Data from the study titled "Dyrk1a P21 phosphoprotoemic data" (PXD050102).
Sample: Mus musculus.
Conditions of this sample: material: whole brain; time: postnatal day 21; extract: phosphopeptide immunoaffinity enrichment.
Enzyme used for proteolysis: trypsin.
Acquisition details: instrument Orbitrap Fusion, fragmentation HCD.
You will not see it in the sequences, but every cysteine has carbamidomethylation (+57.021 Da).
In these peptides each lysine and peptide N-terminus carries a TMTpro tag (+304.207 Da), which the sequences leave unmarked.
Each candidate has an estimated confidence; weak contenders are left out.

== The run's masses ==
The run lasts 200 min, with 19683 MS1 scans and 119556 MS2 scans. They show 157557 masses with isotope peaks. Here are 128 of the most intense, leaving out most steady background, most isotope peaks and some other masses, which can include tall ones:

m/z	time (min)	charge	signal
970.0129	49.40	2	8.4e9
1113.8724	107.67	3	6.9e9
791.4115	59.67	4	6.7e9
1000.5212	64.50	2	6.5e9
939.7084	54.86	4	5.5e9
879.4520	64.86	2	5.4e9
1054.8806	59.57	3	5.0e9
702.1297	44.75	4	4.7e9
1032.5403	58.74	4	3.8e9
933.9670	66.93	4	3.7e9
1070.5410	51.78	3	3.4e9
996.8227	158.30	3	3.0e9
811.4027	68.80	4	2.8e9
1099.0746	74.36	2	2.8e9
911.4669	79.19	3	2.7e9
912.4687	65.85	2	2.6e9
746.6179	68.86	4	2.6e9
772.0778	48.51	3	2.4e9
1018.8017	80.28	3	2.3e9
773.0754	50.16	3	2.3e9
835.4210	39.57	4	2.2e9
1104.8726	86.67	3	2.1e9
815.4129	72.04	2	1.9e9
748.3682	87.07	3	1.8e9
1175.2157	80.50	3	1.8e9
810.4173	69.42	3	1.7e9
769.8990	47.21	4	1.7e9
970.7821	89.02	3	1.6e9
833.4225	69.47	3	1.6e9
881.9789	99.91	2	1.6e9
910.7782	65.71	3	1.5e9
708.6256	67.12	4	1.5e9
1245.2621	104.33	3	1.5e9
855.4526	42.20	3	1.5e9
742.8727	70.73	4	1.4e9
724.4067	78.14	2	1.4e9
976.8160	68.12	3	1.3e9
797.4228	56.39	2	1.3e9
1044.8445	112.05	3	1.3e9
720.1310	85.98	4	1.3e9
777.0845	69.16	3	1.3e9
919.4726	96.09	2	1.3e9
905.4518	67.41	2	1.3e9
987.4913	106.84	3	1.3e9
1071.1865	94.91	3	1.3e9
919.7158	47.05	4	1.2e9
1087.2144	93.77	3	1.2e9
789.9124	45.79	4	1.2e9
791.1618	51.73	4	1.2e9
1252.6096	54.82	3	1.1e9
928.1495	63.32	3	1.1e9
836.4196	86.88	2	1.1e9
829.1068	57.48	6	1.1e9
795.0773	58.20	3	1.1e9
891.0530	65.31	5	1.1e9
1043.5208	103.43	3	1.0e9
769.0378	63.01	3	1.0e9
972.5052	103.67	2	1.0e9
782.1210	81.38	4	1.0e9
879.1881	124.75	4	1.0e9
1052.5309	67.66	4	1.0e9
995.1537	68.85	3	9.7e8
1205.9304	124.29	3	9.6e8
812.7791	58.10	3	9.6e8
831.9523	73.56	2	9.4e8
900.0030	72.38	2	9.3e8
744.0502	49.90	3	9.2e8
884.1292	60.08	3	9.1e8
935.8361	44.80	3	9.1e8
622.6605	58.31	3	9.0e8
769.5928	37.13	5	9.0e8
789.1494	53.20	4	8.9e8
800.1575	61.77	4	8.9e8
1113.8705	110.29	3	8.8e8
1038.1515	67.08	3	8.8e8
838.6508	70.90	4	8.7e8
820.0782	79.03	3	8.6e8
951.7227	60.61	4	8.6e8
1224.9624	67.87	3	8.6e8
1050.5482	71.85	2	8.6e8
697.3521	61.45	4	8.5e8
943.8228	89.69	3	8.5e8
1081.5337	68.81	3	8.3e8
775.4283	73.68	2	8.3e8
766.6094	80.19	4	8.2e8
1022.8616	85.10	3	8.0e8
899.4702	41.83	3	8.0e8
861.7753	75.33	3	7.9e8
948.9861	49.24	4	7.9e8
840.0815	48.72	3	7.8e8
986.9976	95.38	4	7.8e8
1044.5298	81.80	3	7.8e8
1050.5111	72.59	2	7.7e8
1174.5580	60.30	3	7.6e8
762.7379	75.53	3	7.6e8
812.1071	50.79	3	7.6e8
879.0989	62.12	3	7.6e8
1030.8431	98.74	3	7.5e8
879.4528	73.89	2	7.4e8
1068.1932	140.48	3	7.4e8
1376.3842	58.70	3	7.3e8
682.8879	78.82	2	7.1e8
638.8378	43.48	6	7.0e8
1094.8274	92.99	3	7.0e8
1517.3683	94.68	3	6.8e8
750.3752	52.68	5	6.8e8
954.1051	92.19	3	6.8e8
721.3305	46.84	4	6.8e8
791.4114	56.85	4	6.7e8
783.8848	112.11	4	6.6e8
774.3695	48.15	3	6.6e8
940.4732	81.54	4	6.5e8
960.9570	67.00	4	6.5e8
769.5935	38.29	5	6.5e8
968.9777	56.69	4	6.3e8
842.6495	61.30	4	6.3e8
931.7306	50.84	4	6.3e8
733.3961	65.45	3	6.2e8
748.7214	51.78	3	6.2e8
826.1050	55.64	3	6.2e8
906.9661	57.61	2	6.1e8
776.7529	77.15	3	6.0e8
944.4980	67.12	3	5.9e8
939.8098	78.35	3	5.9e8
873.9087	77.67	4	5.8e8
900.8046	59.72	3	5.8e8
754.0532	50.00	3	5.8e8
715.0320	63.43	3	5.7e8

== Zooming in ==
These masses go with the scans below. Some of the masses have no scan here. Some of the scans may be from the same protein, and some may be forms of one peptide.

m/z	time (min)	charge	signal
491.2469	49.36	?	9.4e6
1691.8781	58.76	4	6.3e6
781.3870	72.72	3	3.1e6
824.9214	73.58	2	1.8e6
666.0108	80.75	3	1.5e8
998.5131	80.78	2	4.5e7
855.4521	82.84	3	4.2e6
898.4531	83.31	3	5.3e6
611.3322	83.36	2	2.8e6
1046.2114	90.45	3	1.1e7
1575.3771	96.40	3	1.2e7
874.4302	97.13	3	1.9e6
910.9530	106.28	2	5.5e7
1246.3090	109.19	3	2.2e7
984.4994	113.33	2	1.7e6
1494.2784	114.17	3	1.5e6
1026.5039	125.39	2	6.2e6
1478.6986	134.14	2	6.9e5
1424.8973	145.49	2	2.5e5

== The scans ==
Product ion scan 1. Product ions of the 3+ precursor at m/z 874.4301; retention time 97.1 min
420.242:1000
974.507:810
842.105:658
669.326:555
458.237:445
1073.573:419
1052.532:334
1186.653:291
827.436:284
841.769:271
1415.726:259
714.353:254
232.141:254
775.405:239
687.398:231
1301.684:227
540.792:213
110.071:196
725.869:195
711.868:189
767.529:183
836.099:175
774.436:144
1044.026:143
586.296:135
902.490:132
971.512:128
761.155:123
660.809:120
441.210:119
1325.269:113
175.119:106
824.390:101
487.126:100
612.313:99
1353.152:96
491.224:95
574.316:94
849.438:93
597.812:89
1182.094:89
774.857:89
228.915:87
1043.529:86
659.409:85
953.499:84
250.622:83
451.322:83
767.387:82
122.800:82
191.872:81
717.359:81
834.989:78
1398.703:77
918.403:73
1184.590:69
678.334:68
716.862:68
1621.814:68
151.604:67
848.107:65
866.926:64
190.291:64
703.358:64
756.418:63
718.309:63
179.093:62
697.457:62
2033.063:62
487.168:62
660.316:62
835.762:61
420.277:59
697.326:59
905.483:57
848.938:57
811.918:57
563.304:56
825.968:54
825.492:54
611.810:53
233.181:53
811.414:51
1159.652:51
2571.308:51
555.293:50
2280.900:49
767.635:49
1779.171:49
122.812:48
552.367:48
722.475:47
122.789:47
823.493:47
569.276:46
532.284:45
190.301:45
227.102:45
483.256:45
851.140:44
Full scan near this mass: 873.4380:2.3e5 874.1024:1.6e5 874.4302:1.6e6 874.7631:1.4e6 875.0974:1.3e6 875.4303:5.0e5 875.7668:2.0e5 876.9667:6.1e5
Interpreted peaks:
- imm(H), 110.071
- y1, 175.119
- internal PE, 227.102
- y2, 232.141
- b1, 420.242
- y4-17, 441.210
- y4, 458.237
- internal PGLSQ, 483.256
- b3, 574.316
- y5, 586.296
- b9-98^2+, 611.810
- a4, 659.409
- b10-98^2+, 669.326
- b4, 687.398
- y6-17, 697.326
- y6, 714.353
- b10^2+, 718.309
- b11-98^2+, 725.869
- b5-18, 756.418
- b5, 774.436
- b11^2+, 774.857
- b12-98^2+, 775.405
- y14-98^2+, 811.414
- y14-98^2+ iso1, 811.918
- b12^2+, 824.390
- y7, 827.436
- parent-98^3+, 841.769
- parent-98^3+ iso1, 842.105
- b13-98^2+, 848.938
- b13-98^2+ iso1, 849.438
- b6, 902.490
- b14-98^2+, 905.483
- b7-98, 971.512
- y8, 974.507
- y19-98^2+, 1052.532
- y9, 1073.573
- y10, 1186.653
- y11, 1301.684
- y12-17, 1398.703
- y12, 1415.726
- y14-98, 1621.814
Interpretation: DPGLSQS[Phospho]HNDLVFLQQPEGR, confident, 99%

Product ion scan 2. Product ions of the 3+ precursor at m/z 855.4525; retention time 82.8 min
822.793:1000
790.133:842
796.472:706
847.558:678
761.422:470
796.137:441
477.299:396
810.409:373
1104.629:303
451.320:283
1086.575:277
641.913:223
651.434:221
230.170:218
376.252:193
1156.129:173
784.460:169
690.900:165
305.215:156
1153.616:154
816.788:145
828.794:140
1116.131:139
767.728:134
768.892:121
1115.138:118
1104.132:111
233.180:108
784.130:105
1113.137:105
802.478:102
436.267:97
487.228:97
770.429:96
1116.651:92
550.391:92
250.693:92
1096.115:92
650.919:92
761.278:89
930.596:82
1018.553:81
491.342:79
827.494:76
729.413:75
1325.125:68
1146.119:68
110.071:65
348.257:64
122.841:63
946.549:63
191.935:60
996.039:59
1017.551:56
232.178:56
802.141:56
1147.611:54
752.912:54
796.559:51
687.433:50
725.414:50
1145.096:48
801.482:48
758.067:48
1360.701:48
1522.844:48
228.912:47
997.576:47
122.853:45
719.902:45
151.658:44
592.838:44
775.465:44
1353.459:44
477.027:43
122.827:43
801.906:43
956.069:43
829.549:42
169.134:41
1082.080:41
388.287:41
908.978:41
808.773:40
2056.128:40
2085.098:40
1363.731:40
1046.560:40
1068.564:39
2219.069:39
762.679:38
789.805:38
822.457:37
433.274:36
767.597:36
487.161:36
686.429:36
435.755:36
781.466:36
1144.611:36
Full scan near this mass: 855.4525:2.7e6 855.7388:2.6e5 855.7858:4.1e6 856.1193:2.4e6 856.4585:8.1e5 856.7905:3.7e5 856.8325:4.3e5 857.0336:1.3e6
Interpreted peaks:
- tag ion, 305.215
- a1, 348.257
- b1, 376.252
- y1, 451.320
- b2, 477.299
- y2, 550.391
- y7^2+, 592.838
- y9-98^2+, 641.913
- y3, 651.434
- b4, 687.433
- y9^2+, 690.900
- b11-98^2+, 719.902
- y10-98^2+, 725.414
- b11^2+, 768.892
- b5-17, 784.460
- b5, 801.482
- b12-98^2+, 810.409
- parent-98^3+, 822.793
- y5-18, 829.549
- y5, 847.558
- y6-98, 930.596
- b7, 1017.551
- b8-98, 1086.575
Interpretation: ATPLNSES[Phospho]PVRT[Phospho]PVTVK, confident, 98%

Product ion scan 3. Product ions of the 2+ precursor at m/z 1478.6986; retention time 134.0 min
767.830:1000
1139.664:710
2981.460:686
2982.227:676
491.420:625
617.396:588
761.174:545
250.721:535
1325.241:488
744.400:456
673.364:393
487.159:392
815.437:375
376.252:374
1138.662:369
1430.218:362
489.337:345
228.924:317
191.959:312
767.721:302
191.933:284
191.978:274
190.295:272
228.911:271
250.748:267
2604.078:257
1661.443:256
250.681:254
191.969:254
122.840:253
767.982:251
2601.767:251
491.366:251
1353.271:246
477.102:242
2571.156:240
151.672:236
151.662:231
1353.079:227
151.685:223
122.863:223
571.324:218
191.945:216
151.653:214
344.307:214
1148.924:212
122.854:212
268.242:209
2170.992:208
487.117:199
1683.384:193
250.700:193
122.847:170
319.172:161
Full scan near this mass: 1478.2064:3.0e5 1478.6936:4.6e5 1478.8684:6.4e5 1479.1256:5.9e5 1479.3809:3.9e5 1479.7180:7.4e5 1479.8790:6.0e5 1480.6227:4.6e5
Interpreted peaks: no assignments
Interpretation: unassigned

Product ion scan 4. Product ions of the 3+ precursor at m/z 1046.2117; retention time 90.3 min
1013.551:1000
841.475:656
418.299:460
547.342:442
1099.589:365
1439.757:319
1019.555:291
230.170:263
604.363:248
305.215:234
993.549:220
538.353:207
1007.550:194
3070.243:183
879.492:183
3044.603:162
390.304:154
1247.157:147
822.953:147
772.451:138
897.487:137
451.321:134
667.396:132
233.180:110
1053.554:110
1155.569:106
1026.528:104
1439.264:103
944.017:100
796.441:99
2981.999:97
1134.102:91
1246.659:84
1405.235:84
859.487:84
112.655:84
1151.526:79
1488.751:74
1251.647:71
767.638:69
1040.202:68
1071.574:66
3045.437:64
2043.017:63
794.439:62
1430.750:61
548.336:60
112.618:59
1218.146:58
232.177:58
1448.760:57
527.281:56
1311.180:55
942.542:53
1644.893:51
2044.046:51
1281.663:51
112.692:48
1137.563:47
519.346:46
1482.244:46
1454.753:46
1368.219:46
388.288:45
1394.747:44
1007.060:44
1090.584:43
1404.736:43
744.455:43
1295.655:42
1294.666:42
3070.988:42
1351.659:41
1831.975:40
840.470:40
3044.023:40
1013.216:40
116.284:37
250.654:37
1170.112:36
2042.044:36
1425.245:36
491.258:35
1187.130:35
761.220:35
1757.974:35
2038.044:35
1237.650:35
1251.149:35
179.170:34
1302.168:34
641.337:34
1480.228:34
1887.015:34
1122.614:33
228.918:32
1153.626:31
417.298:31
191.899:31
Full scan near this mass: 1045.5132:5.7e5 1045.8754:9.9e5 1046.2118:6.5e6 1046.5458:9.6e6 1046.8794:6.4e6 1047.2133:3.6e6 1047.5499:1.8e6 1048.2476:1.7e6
Interpreted peaks:
- tag ion, 305.215
- a1, 390.304
- b1, 418.299
- y1, 451.321
- a2, 519.346
- y2, 538.353
- b2, 547.342
- b3, 604.363
- y3, 667.396
- a5, 744.455
- b5, 772.451
- y8^2+, 794.439
- y4, 796.441
- y9^2+, 822.953
- b6-98, 841.475
- y10^2+, 879.492
- y5, 897.487
- b13-98^2+, 942.542
- y11^2+, 944.017
- y12^2+, 993.549
- b14-98^2+, 1007.060
- parent-98^3+, 1013.551
- y6, 1026.528
- parent-18^3+, 1040.202
- b8-98, 1053.554
- b15-98^2+, 1071.574
- y14-18^2+, 1090.584
- y14^2+, 1099.589
- y15-98^2+, 1134.102
- y7-18, 1137.563
- b8, 1151.526
- y7, 1155.569
- y17-98^2+, 1218.146
- y18-98^2+, 1246.659
- y18-98^2+ iso1, 1247.157
- b18-98^2+, 1251.149
- b18-98^2+ iso1, 1251.647
- b10-98, 1281.663
- b19-98^2+, 1294.666
- y18^2+, 1295.655
- y19-98^2+, 1311.180
- y19-17^2+, 1351.659
- b11-98, 1394.747
- y9, 1644.893
- y10, 1757.974
- y11, 1887.015
Interpretation: LEGPAS[Phospho]PDVELGKEETEESK, confident, 99%

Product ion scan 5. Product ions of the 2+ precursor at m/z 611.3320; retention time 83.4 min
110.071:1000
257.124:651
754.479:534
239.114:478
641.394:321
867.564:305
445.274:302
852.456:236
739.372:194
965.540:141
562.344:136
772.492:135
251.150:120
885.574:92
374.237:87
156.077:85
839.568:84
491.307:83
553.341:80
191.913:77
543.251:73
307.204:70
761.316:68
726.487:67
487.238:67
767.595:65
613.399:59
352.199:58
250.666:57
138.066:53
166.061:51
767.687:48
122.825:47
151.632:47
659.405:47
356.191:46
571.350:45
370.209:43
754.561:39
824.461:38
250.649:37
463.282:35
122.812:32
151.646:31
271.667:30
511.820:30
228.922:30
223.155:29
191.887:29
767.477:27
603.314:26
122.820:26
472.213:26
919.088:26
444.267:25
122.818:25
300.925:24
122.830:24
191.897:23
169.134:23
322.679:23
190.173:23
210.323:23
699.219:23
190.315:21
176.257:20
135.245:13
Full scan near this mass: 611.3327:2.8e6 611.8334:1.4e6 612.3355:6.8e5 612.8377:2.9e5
Interpreted peaks:
- imm(H), 110.071
- internal IH-28, 223.155
- y2-18, 239.114
- internal IH, 251.150
- y2, 257.124
- y3-18, 352.199
- y3, 370.209
- b2-98, 445.274
- b1, 472.213
- b2, 543.251
- parent-98^2+, 562.344
- b4-98, 641.394
- b4, 739.372
- b5-98, 754.479
- a5, 824.461
- b5, 852.456
- b6-98, 867.564
- b6, 965.540
Interpretation: S[Phospho]APVLIHT, confident, 99%

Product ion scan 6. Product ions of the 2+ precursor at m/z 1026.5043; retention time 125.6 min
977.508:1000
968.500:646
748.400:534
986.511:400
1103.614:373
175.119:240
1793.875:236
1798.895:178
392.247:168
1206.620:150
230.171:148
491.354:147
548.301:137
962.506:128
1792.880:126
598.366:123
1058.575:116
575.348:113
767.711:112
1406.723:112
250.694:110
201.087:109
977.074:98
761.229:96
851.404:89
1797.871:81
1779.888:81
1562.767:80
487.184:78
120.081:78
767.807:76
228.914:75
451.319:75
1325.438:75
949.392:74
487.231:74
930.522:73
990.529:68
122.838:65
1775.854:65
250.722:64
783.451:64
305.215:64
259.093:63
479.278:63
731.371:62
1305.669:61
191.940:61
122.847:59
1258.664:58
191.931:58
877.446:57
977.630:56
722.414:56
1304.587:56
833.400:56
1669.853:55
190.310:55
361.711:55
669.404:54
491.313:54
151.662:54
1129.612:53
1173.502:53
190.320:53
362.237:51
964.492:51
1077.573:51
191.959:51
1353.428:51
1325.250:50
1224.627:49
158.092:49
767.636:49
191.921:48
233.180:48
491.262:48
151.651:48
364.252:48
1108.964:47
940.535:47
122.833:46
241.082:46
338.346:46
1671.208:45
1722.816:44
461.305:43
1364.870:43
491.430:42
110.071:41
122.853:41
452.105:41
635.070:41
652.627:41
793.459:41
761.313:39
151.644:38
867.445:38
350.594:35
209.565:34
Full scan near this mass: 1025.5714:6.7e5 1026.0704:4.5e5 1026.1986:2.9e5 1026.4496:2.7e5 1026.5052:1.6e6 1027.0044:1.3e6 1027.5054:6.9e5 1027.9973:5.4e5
Interpreted peaks:
- imm(F), 120.081
- y1-17, 158.092
- y1, 175.119
- tag ion, 305.215
- a1, 364.252
- b1, 392.247
- b2, 479.278
- b3-98, 548.301
- y6-17, 731.371
- y6, 748.400
- b6-98, 851.404
- y7, 877.446
- b6, 949.392
- b7-98, 964.492
- parent-98^2+, 977.508
- y8, 990.529
- b8-98, 1077.573
- y9, 1103.614
- b9-98, 1206.620
- b9, 1304.587
- y11, 1305.669
- y12, 1406.723
- y14-98, 1562.767
- b14-98, 1779.888
Interpretation: SSS[Phospho]TSDILEPFTVER, probable, 95%

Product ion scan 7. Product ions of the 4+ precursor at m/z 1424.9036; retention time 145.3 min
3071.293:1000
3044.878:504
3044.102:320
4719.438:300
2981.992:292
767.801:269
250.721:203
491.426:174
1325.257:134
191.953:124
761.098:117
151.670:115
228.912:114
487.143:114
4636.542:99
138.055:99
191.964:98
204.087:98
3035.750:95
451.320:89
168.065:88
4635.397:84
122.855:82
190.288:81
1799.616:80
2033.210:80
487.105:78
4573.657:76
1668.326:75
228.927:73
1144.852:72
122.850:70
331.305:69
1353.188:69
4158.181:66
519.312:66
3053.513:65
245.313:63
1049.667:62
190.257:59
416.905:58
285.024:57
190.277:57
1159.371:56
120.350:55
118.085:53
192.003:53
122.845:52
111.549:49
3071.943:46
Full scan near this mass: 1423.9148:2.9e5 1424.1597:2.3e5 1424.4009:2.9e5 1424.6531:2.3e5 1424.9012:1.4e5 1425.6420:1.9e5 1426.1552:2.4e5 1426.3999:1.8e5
Interpreted peaks: no assignments
Interpretation: none found

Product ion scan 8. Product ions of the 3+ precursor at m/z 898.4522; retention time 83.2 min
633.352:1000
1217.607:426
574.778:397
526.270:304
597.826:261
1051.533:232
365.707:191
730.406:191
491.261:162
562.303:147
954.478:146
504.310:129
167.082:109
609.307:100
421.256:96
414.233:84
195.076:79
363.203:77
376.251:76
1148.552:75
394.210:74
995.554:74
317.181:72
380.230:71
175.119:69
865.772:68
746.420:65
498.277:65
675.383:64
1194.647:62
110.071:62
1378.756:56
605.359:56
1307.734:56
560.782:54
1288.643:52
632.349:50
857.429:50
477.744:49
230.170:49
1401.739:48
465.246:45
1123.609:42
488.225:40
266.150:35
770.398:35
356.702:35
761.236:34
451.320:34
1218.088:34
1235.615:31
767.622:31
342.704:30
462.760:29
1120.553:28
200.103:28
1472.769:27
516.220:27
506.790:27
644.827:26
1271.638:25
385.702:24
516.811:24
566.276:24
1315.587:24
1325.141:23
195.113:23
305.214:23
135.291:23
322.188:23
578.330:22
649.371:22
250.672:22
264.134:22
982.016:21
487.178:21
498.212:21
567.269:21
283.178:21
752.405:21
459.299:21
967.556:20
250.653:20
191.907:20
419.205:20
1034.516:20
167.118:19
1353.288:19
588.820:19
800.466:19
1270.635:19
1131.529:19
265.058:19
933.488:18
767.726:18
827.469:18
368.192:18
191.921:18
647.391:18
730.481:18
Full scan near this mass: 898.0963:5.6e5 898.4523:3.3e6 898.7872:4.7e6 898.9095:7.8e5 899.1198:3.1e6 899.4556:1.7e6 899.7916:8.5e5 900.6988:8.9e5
Interpreted peaks:
- imm(H), 110.071
- internal PP-28, 167.118
- y1, 175.119
- internal PP, 195.113
- internal AQ, 200.103
- internal PS[Phospho], 265.058
- internal PPA, 266.150
- tag ion, 305.214
- y2, 322.188
- internal PPPA, 363.203
- internal PAQA, 368.192
- b1, 376.251
- y6^2+, 385.702
- internal PPAQ, 394.210
- internal PPSH, 419.205
- y3, 421.256
- internal PPAQA, 465.246
- y8^2+, 477.744
- internal PPPAQ, 491.261
- b2, 504.310
- y9^2+, 526.270
- y10-98^2+, 560.782
- internal PPPAQA, 562.303
- internal PPAQAL, 578.330
- a3, 605.359
- y11-98^2+, 609.307
- b3, 633.352
- y12-98^2+, 644.827
- b4, 730.406
- y6, 770.398
- y7, 857.429
- y18-98^2+, 933.488
- y8, 954.478
- a7, 967.556
- b17-98^2+, 982.016
- b7, 995.554
- y9-17, 1034.516
- y9, 1051.533
- y10-98, 1120.553
- b8, 1123.609
- b9, 1194.647
- y11-98, 1217.607
- y12-98, 1288.643
- b10, 1307.734
- y11, 1315.587
- b11, 1378.756
- y13-98, 1401.739
- y14-98, 1472.769
Interpretation: AQEPPPAQALAPS[Phospho]PPSHPDVFR, confident, 99%

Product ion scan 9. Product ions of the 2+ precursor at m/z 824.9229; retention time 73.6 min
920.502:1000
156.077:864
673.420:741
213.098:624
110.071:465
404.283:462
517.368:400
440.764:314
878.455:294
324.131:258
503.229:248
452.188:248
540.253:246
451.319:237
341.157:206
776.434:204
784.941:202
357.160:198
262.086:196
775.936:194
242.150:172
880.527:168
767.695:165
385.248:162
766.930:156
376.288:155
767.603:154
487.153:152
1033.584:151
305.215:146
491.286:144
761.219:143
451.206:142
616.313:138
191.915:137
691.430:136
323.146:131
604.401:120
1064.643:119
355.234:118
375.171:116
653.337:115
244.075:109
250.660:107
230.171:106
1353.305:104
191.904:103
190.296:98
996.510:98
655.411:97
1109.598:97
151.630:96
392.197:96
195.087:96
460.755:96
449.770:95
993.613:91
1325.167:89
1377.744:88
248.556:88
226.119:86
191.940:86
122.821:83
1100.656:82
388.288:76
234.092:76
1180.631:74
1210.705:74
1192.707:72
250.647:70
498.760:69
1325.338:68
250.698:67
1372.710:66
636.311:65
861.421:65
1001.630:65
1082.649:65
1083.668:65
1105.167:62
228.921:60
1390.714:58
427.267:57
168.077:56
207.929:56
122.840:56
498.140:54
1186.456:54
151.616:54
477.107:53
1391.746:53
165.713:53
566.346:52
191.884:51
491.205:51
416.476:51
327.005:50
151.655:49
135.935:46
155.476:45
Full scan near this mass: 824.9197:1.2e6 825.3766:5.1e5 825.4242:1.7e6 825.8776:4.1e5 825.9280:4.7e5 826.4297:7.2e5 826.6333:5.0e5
Interpreted peaks:
- imm(H), 110.071
- y1, 156.077
- y2-18, 195.087
- y2, 213.098
- tag ion, 305.215
- y3-18, 323.146
- y3-17, 324.131
- y3, 341.157
- a1, 376.288
- b1, 404.283
- y4-18, 451.206
- y4-17, 452.188
- b2, 517.368
- y5, 540.253
- b3, 604.401
- y6-17, 636.311
- y6, 653.337
- b4-98, 673.420
- parent-98^2+, 775.936
- parent-98^2+ iso1, 776.434
- y8-17, 861.421
- y8, 878.455
- b6, 996.510
- b8-98, 1082.649
- b7, 1109.598
- b8, 1180.631
- b9-98, 1210.705
Interpretation: VLSS[Phospho]PQLAQQGH, confident, 99%

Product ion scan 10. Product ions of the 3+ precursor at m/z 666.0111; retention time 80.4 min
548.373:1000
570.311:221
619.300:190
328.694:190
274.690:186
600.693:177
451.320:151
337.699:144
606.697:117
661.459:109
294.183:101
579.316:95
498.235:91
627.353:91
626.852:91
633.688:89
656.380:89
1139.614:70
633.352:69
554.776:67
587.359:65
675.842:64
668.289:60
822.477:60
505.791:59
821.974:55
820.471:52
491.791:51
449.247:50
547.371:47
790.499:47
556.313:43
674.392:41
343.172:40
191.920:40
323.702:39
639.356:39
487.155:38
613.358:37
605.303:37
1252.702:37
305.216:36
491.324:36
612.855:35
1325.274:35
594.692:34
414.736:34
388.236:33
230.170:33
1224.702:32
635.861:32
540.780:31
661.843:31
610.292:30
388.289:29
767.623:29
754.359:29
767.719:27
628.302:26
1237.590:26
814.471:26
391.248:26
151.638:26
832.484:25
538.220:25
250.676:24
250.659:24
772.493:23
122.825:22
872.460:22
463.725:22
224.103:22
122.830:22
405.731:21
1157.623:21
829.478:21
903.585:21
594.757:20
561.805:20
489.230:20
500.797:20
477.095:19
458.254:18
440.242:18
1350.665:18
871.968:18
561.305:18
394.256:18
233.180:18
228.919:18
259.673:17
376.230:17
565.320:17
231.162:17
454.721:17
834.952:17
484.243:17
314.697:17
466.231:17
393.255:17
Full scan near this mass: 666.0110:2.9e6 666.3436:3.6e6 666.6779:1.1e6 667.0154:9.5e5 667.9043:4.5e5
Interpreted peaks:
- b1^2+, 231.162
- b2^2+, 259.673
- y2^2+, 274.690
- b3-98^2+, 294.183
- tag ion, 305.216
- b4-98^2+, 337.699
- b3^2+, 343.172
- b6-98^2+, 414.736
- y1, 451.320
- b6-18^2+, 454.721
- b6^2+, 463.725
- b7-98^2+, 498.235
- b7-18^2+, 538.220
- y2, 548.373
- b8-98^2+, 554.776
- b3-98, 587.359
- b8-18^2+, 594.757
- b9-98^2+, 619.300
- parent-98^3+, 633.352
- parent-98^3+ iso1, 633.688
- y3, 661.459
- b9^2+, 668.289
- b4-98, 674.392
- b10-98^2+, 675.842
- b4-18, 754.359
- y4-18, 772.493
- y4, 790.499
- y5, 903.585
- b9-98, 1237.590
- b10-98, 1350.665
Interpretation: RGS[Phospho]SPGS[Phospho]LEIPK, probable, 90%; else RGSS[Phospho]PGS[Phospho]LEIPK, unlikely, 5%
Same sequence; the site is what is uncertain.

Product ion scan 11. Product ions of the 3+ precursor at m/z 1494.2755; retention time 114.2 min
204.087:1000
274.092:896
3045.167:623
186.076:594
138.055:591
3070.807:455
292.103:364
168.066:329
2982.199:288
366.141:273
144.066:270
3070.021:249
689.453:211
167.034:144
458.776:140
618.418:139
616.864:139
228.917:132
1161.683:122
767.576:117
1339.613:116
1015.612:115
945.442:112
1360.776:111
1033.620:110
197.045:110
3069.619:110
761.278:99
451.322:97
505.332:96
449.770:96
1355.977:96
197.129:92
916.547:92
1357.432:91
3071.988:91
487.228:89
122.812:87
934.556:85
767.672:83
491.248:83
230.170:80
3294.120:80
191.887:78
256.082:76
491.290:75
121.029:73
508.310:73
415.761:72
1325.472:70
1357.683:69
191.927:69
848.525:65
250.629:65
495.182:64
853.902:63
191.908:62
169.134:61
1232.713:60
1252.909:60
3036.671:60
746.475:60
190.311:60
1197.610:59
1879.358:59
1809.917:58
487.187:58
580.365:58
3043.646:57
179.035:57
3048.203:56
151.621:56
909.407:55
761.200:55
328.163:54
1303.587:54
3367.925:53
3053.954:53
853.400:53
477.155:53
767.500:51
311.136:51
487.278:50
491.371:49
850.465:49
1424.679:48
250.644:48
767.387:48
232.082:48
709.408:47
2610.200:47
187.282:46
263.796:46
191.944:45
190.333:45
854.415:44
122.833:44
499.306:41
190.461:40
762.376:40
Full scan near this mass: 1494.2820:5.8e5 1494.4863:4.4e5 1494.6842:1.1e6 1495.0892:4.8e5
Interpreted peaks: no assignments
Interpretation: not identified

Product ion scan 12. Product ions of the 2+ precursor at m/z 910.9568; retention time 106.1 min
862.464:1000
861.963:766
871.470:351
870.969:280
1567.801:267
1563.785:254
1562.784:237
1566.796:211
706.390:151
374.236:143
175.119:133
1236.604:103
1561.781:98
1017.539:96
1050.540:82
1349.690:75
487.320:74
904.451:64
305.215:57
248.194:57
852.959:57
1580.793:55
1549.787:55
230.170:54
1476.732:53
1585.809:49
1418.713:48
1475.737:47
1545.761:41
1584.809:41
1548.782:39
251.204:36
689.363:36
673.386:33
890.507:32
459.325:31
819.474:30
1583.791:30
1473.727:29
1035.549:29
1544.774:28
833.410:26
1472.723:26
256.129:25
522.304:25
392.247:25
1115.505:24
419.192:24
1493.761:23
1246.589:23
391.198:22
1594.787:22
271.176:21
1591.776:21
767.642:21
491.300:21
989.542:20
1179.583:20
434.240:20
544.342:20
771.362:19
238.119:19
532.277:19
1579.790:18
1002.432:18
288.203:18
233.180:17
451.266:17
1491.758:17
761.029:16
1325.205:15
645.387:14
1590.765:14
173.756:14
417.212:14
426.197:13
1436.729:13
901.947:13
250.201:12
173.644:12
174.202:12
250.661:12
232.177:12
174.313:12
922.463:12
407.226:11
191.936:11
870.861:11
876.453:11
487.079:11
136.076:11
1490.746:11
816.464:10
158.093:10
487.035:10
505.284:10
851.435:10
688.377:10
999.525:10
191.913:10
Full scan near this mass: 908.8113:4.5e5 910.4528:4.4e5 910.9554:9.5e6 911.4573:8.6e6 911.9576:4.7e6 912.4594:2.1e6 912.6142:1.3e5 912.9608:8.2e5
Interpreted peaks:
- imm(Y), 136.076
- y1-17, 158.093
- y1, 175.119
- internal PSA-18, 238.119
- internal PSA, 256.129
- y2-17, 271.176
- y2, 288.203
- tag ion, 305.215
- internal PSAY, 419.192
- y3-17, 434.240
- y3, 451.266
- b2-98, 487.320
- y4, 522.304
- internal PSAYI, 532.277
- b3-98, 544.342
- b4-98, 673.386
- y6-18, 688.377
- y6-17, 689.363
- y6, 706.390
- b4, 771.362
- y7, 819.474
- b5-98, 833.410
- parent-98^2+, 861.963
- parent-98^2+ iso1, 862.464
- y8, 890.507
- parent-18^2+, 901.947
- b6-98, 904.451
- b6, 1002.432
- b7-98, 1017.539
- y9, 1050.540
- b7, 1115.505
- y10, 1179.583
- y11, 1236.604
- y12, 1349.690
Interpretation: S[Phospho]IGECALPSAYIR, confident, 99%

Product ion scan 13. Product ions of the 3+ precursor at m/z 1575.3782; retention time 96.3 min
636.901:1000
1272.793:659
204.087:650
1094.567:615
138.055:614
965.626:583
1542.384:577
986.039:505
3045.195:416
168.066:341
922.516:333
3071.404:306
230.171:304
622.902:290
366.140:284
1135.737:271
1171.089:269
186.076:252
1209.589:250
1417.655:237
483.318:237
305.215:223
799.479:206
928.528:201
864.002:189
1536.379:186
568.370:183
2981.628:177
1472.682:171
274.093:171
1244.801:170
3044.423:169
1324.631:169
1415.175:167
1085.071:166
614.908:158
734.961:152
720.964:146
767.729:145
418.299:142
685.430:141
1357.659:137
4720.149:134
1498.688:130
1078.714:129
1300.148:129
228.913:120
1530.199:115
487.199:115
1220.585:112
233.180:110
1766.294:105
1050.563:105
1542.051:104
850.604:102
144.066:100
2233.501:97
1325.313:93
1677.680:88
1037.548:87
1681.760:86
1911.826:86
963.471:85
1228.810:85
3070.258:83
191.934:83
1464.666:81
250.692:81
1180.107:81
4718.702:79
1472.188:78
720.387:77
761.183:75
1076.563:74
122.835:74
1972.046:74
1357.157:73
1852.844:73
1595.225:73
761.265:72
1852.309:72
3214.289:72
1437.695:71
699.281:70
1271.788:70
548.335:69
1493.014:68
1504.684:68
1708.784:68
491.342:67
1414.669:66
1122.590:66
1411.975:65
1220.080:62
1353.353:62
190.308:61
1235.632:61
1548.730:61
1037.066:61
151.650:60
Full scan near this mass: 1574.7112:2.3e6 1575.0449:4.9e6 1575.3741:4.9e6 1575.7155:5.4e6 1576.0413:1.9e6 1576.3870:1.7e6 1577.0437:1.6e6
Interpreted peaks:
- tag ion, 305.215
- b1, 418.299
- b3^2+, 483.318
- internal KD, 548.335
- b5^2+, 568.370
- b6^2+, 636.901
- b7^2+, 685.430
- internal PVEEED, 699.281
- internal DGDK, 720.387
- b8^2+, 734.961
- b9^2+, 799.479
- b2, 850.604
- b10^2+, 864.002
- y5, 922.516
- b11^2+, 928.528
- b3, 965.626
- b12^2+, 986.039
- y6, 1037.548
- b13^2+, 1050.563
- y7-18, 1076.563
- b4, 1078.714
- b14-98^2+, 1085.071
- y7, 1094.567
- b5, 1135.737
- b16-98^2+, 1171.089
- y8, 1209.589
- b16^2+, 1220.080
- b16^2+ iso1, 1220.585
- b17-98^2+, 1235.632
- a6, 1244.801
- b6, 1272.793
- b18-98^2+, 1300.148
- y9, 1324.631
- b19-98^2+, 1357.659
- b20-98^2+, 1415.175
- y10, 1437.695
- b21-98^2+, 1472.682
- b22-98^2+, 1530.199
- parent-98^3+, 1542.384
- y11-18, 1548.730
- y12, 1681.760
- b25-98^2+, 1708.784
- b26-98^2+, 1766.294
- b28-98^2+, 1852.309
- y14, 1911.826
Interpretation: LKDLGHPVEEEDES[Phospho]GDQ[Deamidated]EDDDDEIDDGDKDQDI isolated at M+1, likely, 70%; else LKDLGHPVEEEDES[Phospho]GDQEDDDDEIDDGDKDQDI isolated at M+2, unlikely, 20%
Either deamidation, or the instrument picked a heavier isotope.

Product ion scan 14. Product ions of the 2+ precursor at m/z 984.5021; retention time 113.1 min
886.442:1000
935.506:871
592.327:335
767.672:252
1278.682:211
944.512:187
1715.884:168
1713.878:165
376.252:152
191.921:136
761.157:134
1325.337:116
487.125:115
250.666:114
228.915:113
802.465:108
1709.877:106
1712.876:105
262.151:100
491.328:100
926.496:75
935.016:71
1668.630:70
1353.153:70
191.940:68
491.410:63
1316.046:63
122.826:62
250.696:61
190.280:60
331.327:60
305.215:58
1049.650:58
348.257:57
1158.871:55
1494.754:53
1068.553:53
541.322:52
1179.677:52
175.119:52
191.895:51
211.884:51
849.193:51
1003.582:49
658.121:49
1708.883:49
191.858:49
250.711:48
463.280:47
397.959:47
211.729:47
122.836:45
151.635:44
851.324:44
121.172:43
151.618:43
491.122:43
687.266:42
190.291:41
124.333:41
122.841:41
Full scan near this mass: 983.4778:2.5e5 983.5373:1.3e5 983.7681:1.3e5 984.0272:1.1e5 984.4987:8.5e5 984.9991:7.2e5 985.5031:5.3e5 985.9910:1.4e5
Interpreted peaks:
- y1, 175.119
- y2, 262.151
- tag ion, 305.215
- a1, 348.257
- b1, 376.252
- b2, 463.280
- b3, 592.327
- b5, 802.465
- y8, 886.442
- parent-98^2+, 935.506
- y10-98, 1068.553
- y12-98, 1278.682
- y14-98, 1494.754
Interpretation: ASEPLLS[Phospho]PPPFGESR, confident, 99%

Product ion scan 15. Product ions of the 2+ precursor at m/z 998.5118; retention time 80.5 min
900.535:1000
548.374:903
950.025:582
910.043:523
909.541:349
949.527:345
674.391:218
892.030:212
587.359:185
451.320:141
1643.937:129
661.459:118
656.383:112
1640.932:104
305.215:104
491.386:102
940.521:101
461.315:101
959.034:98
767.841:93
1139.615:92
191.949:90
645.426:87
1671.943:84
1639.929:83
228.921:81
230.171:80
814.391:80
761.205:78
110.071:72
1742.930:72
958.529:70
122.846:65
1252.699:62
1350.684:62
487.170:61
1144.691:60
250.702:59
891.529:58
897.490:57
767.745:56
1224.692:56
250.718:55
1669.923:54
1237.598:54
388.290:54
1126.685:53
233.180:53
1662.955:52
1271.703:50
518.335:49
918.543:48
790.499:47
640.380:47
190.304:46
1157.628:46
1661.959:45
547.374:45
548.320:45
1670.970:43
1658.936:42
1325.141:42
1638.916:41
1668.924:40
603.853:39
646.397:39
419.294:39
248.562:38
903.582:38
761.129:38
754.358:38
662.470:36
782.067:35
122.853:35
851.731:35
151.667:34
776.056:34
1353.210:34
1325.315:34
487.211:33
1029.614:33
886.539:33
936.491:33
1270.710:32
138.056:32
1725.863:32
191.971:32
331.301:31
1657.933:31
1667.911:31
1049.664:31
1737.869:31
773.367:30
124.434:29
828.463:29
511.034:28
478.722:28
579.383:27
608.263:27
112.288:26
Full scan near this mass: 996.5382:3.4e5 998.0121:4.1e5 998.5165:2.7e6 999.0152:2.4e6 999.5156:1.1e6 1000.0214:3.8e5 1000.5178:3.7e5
The same neutral mass as scan 10, at another charge and at about the same time. A modification may sit on another residue here, which would move the fragments between the two sites. The peaks in common include that scan's y1, y2, y3, y4 and y5.
Interpreted peaks:
- tag ion, 305.215
- y1, 451.320
- b1, 461.315
- b2, 518.335
- y2, 548.374
- b3-18, 587.359
- y3, 661.459
- b4-98, 674.391
- b4-18, 754.358
- y4, 790.499
- b6-98, 828.463
- y5, 903.582
- parent-98^2+, 949.527
- parent-98^2+ iso1, 950.025
- y7-98, 1029.614
- y8-98, 1126.685
- b9-98, 1237.598
- b10-98, 1350.684
Interpretation: RGSS[Phospho]PGS[Phospho]LEIPK, possible, 55%; else RGS[Phospho]SPGS[Phospho]LEIPK, possible, 40%
Same sequence; the site is what is uncertain.

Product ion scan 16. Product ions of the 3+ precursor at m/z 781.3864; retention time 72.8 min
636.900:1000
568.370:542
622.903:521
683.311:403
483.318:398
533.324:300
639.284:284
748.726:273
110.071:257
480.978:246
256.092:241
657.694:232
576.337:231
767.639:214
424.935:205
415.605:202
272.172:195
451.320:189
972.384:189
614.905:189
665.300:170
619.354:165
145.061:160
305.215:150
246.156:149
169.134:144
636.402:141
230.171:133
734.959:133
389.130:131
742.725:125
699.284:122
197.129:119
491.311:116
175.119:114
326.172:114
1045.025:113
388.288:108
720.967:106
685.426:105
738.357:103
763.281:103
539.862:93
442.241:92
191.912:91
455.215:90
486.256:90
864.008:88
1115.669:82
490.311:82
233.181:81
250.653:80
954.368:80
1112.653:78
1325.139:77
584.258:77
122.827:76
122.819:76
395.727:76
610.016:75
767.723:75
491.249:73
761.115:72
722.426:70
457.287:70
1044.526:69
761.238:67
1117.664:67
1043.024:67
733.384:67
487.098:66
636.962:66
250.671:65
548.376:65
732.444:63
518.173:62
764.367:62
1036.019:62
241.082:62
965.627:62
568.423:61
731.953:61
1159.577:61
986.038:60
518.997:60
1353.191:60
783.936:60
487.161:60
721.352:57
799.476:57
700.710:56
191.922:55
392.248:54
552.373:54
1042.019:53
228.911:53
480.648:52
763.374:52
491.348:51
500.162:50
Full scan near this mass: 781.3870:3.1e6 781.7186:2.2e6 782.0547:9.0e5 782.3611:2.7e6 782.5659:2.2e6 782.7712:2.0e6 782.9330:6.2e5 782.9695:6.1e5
Interpreted peaks:
- imm(H), 110.071
- y2-98, 145.061
- tag ion, 305.215
- internal PVE, 326.172
- y4-98, 389.130
- internal PVEE, 455.215
- b3^2+, 483.318
- y5-98, 518.173
- b4^2+, 539.862
- b5^2+, 568.370
- internal PVEEE, 584.258
- b6^2+, 636.900
- b7^2+, 685.426
- internal PVEEED, 699.284
- b8^2+, 734.959
- parent-98^3+, 748.726
- b9^2+, 799.476
- b10^2+, 864.008
- b3, 965.627
- y9-98, 972.384
- b12^2+, 986.038
Interpretation: LKDLGHPVEEEDES[Phospho]G, confident, 99%

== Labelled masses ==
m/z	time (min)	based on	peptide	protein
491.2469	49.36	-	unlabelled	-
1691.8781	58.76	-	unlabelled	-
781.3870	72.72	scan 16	LKDLGHPVEEEDES[Phospho]G	Uso1
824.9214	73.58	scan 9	VLSS[Phospho]PQLAQQGH	Kmt2d
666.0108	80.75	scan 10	RGS[Phospho]SPGS[Phospho]LEIPK (site uncertain)	Ralgapa1
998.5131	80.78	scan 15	RGSS[Phospho]PGS[Phospho]LEIPK (site uncertain)	Ralgapa1
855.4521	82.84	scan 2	ATPLNSES[Phospho]PVRT[Phospho]PVTVK	C2cd2
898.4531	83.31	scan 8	AQEPPPAQALAPS[Phospho]PPSHPDVFR	Kmt2d
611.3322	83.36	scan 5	S[Phospho]APVLIHT	Ralgapa1
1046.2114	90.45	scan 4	LEGPAS[Phospho]PDVELGKEETEESK	Kmt2d
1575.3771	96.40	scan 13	LKDLGHPVEEEDES[Phospho]GDQ[Deamidated]EDDDDEIDDGDKDQDI isolated at M+1 (uncertain)	Uso1
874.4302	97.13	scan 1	DPGLSQS[Phospho]HNDLVFLQQPEGR	C2cd2
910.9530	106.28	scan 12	S[Phospho]IGECALPSAYIR	Ralgapa1
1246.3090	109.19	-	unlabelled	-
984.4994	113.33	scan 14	ASEPLLS[Phospho]PPPFGESR	Kmt2d
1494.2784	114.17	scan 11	unlabelled	-
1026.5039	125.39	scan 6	SSS[Phospho]TSDILEPFTVER	Ralgapa1
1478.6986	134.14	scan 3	unlabelled	-
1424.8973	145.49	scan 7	unlabelled	-

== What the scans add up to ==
- Scans 1 and 2: 2 peptides of C2 domain-containing protein 2 (C2cd2, E9Q3C1). These scans cover residues 429-445 and 643-662 of its 696 residues.
- Scans 4, 8, 9 and 14: 4 peptides of Histone-lysine N-methyltransferase 2D (Kmt2d, Q6PDK2). These scans cover residues 1622-1641, 2225-2239, 2306-2327 and 3837-3848 of its 5588 residues.
- Scans 5, 6, 10, 12 and 15: 4 peptides of Garnl1 protein (Ralgapa1, B7ZNA3). These scans cover residues 760-772, 776-783, 841-855 and 904-915 of its 2082 residues.
- Scans 13 and 16: 2 peptides of General vesicular transport factor p115 (Uso1, Q9Z1Z0). These scans cover residues 927-959 of its 959 residues.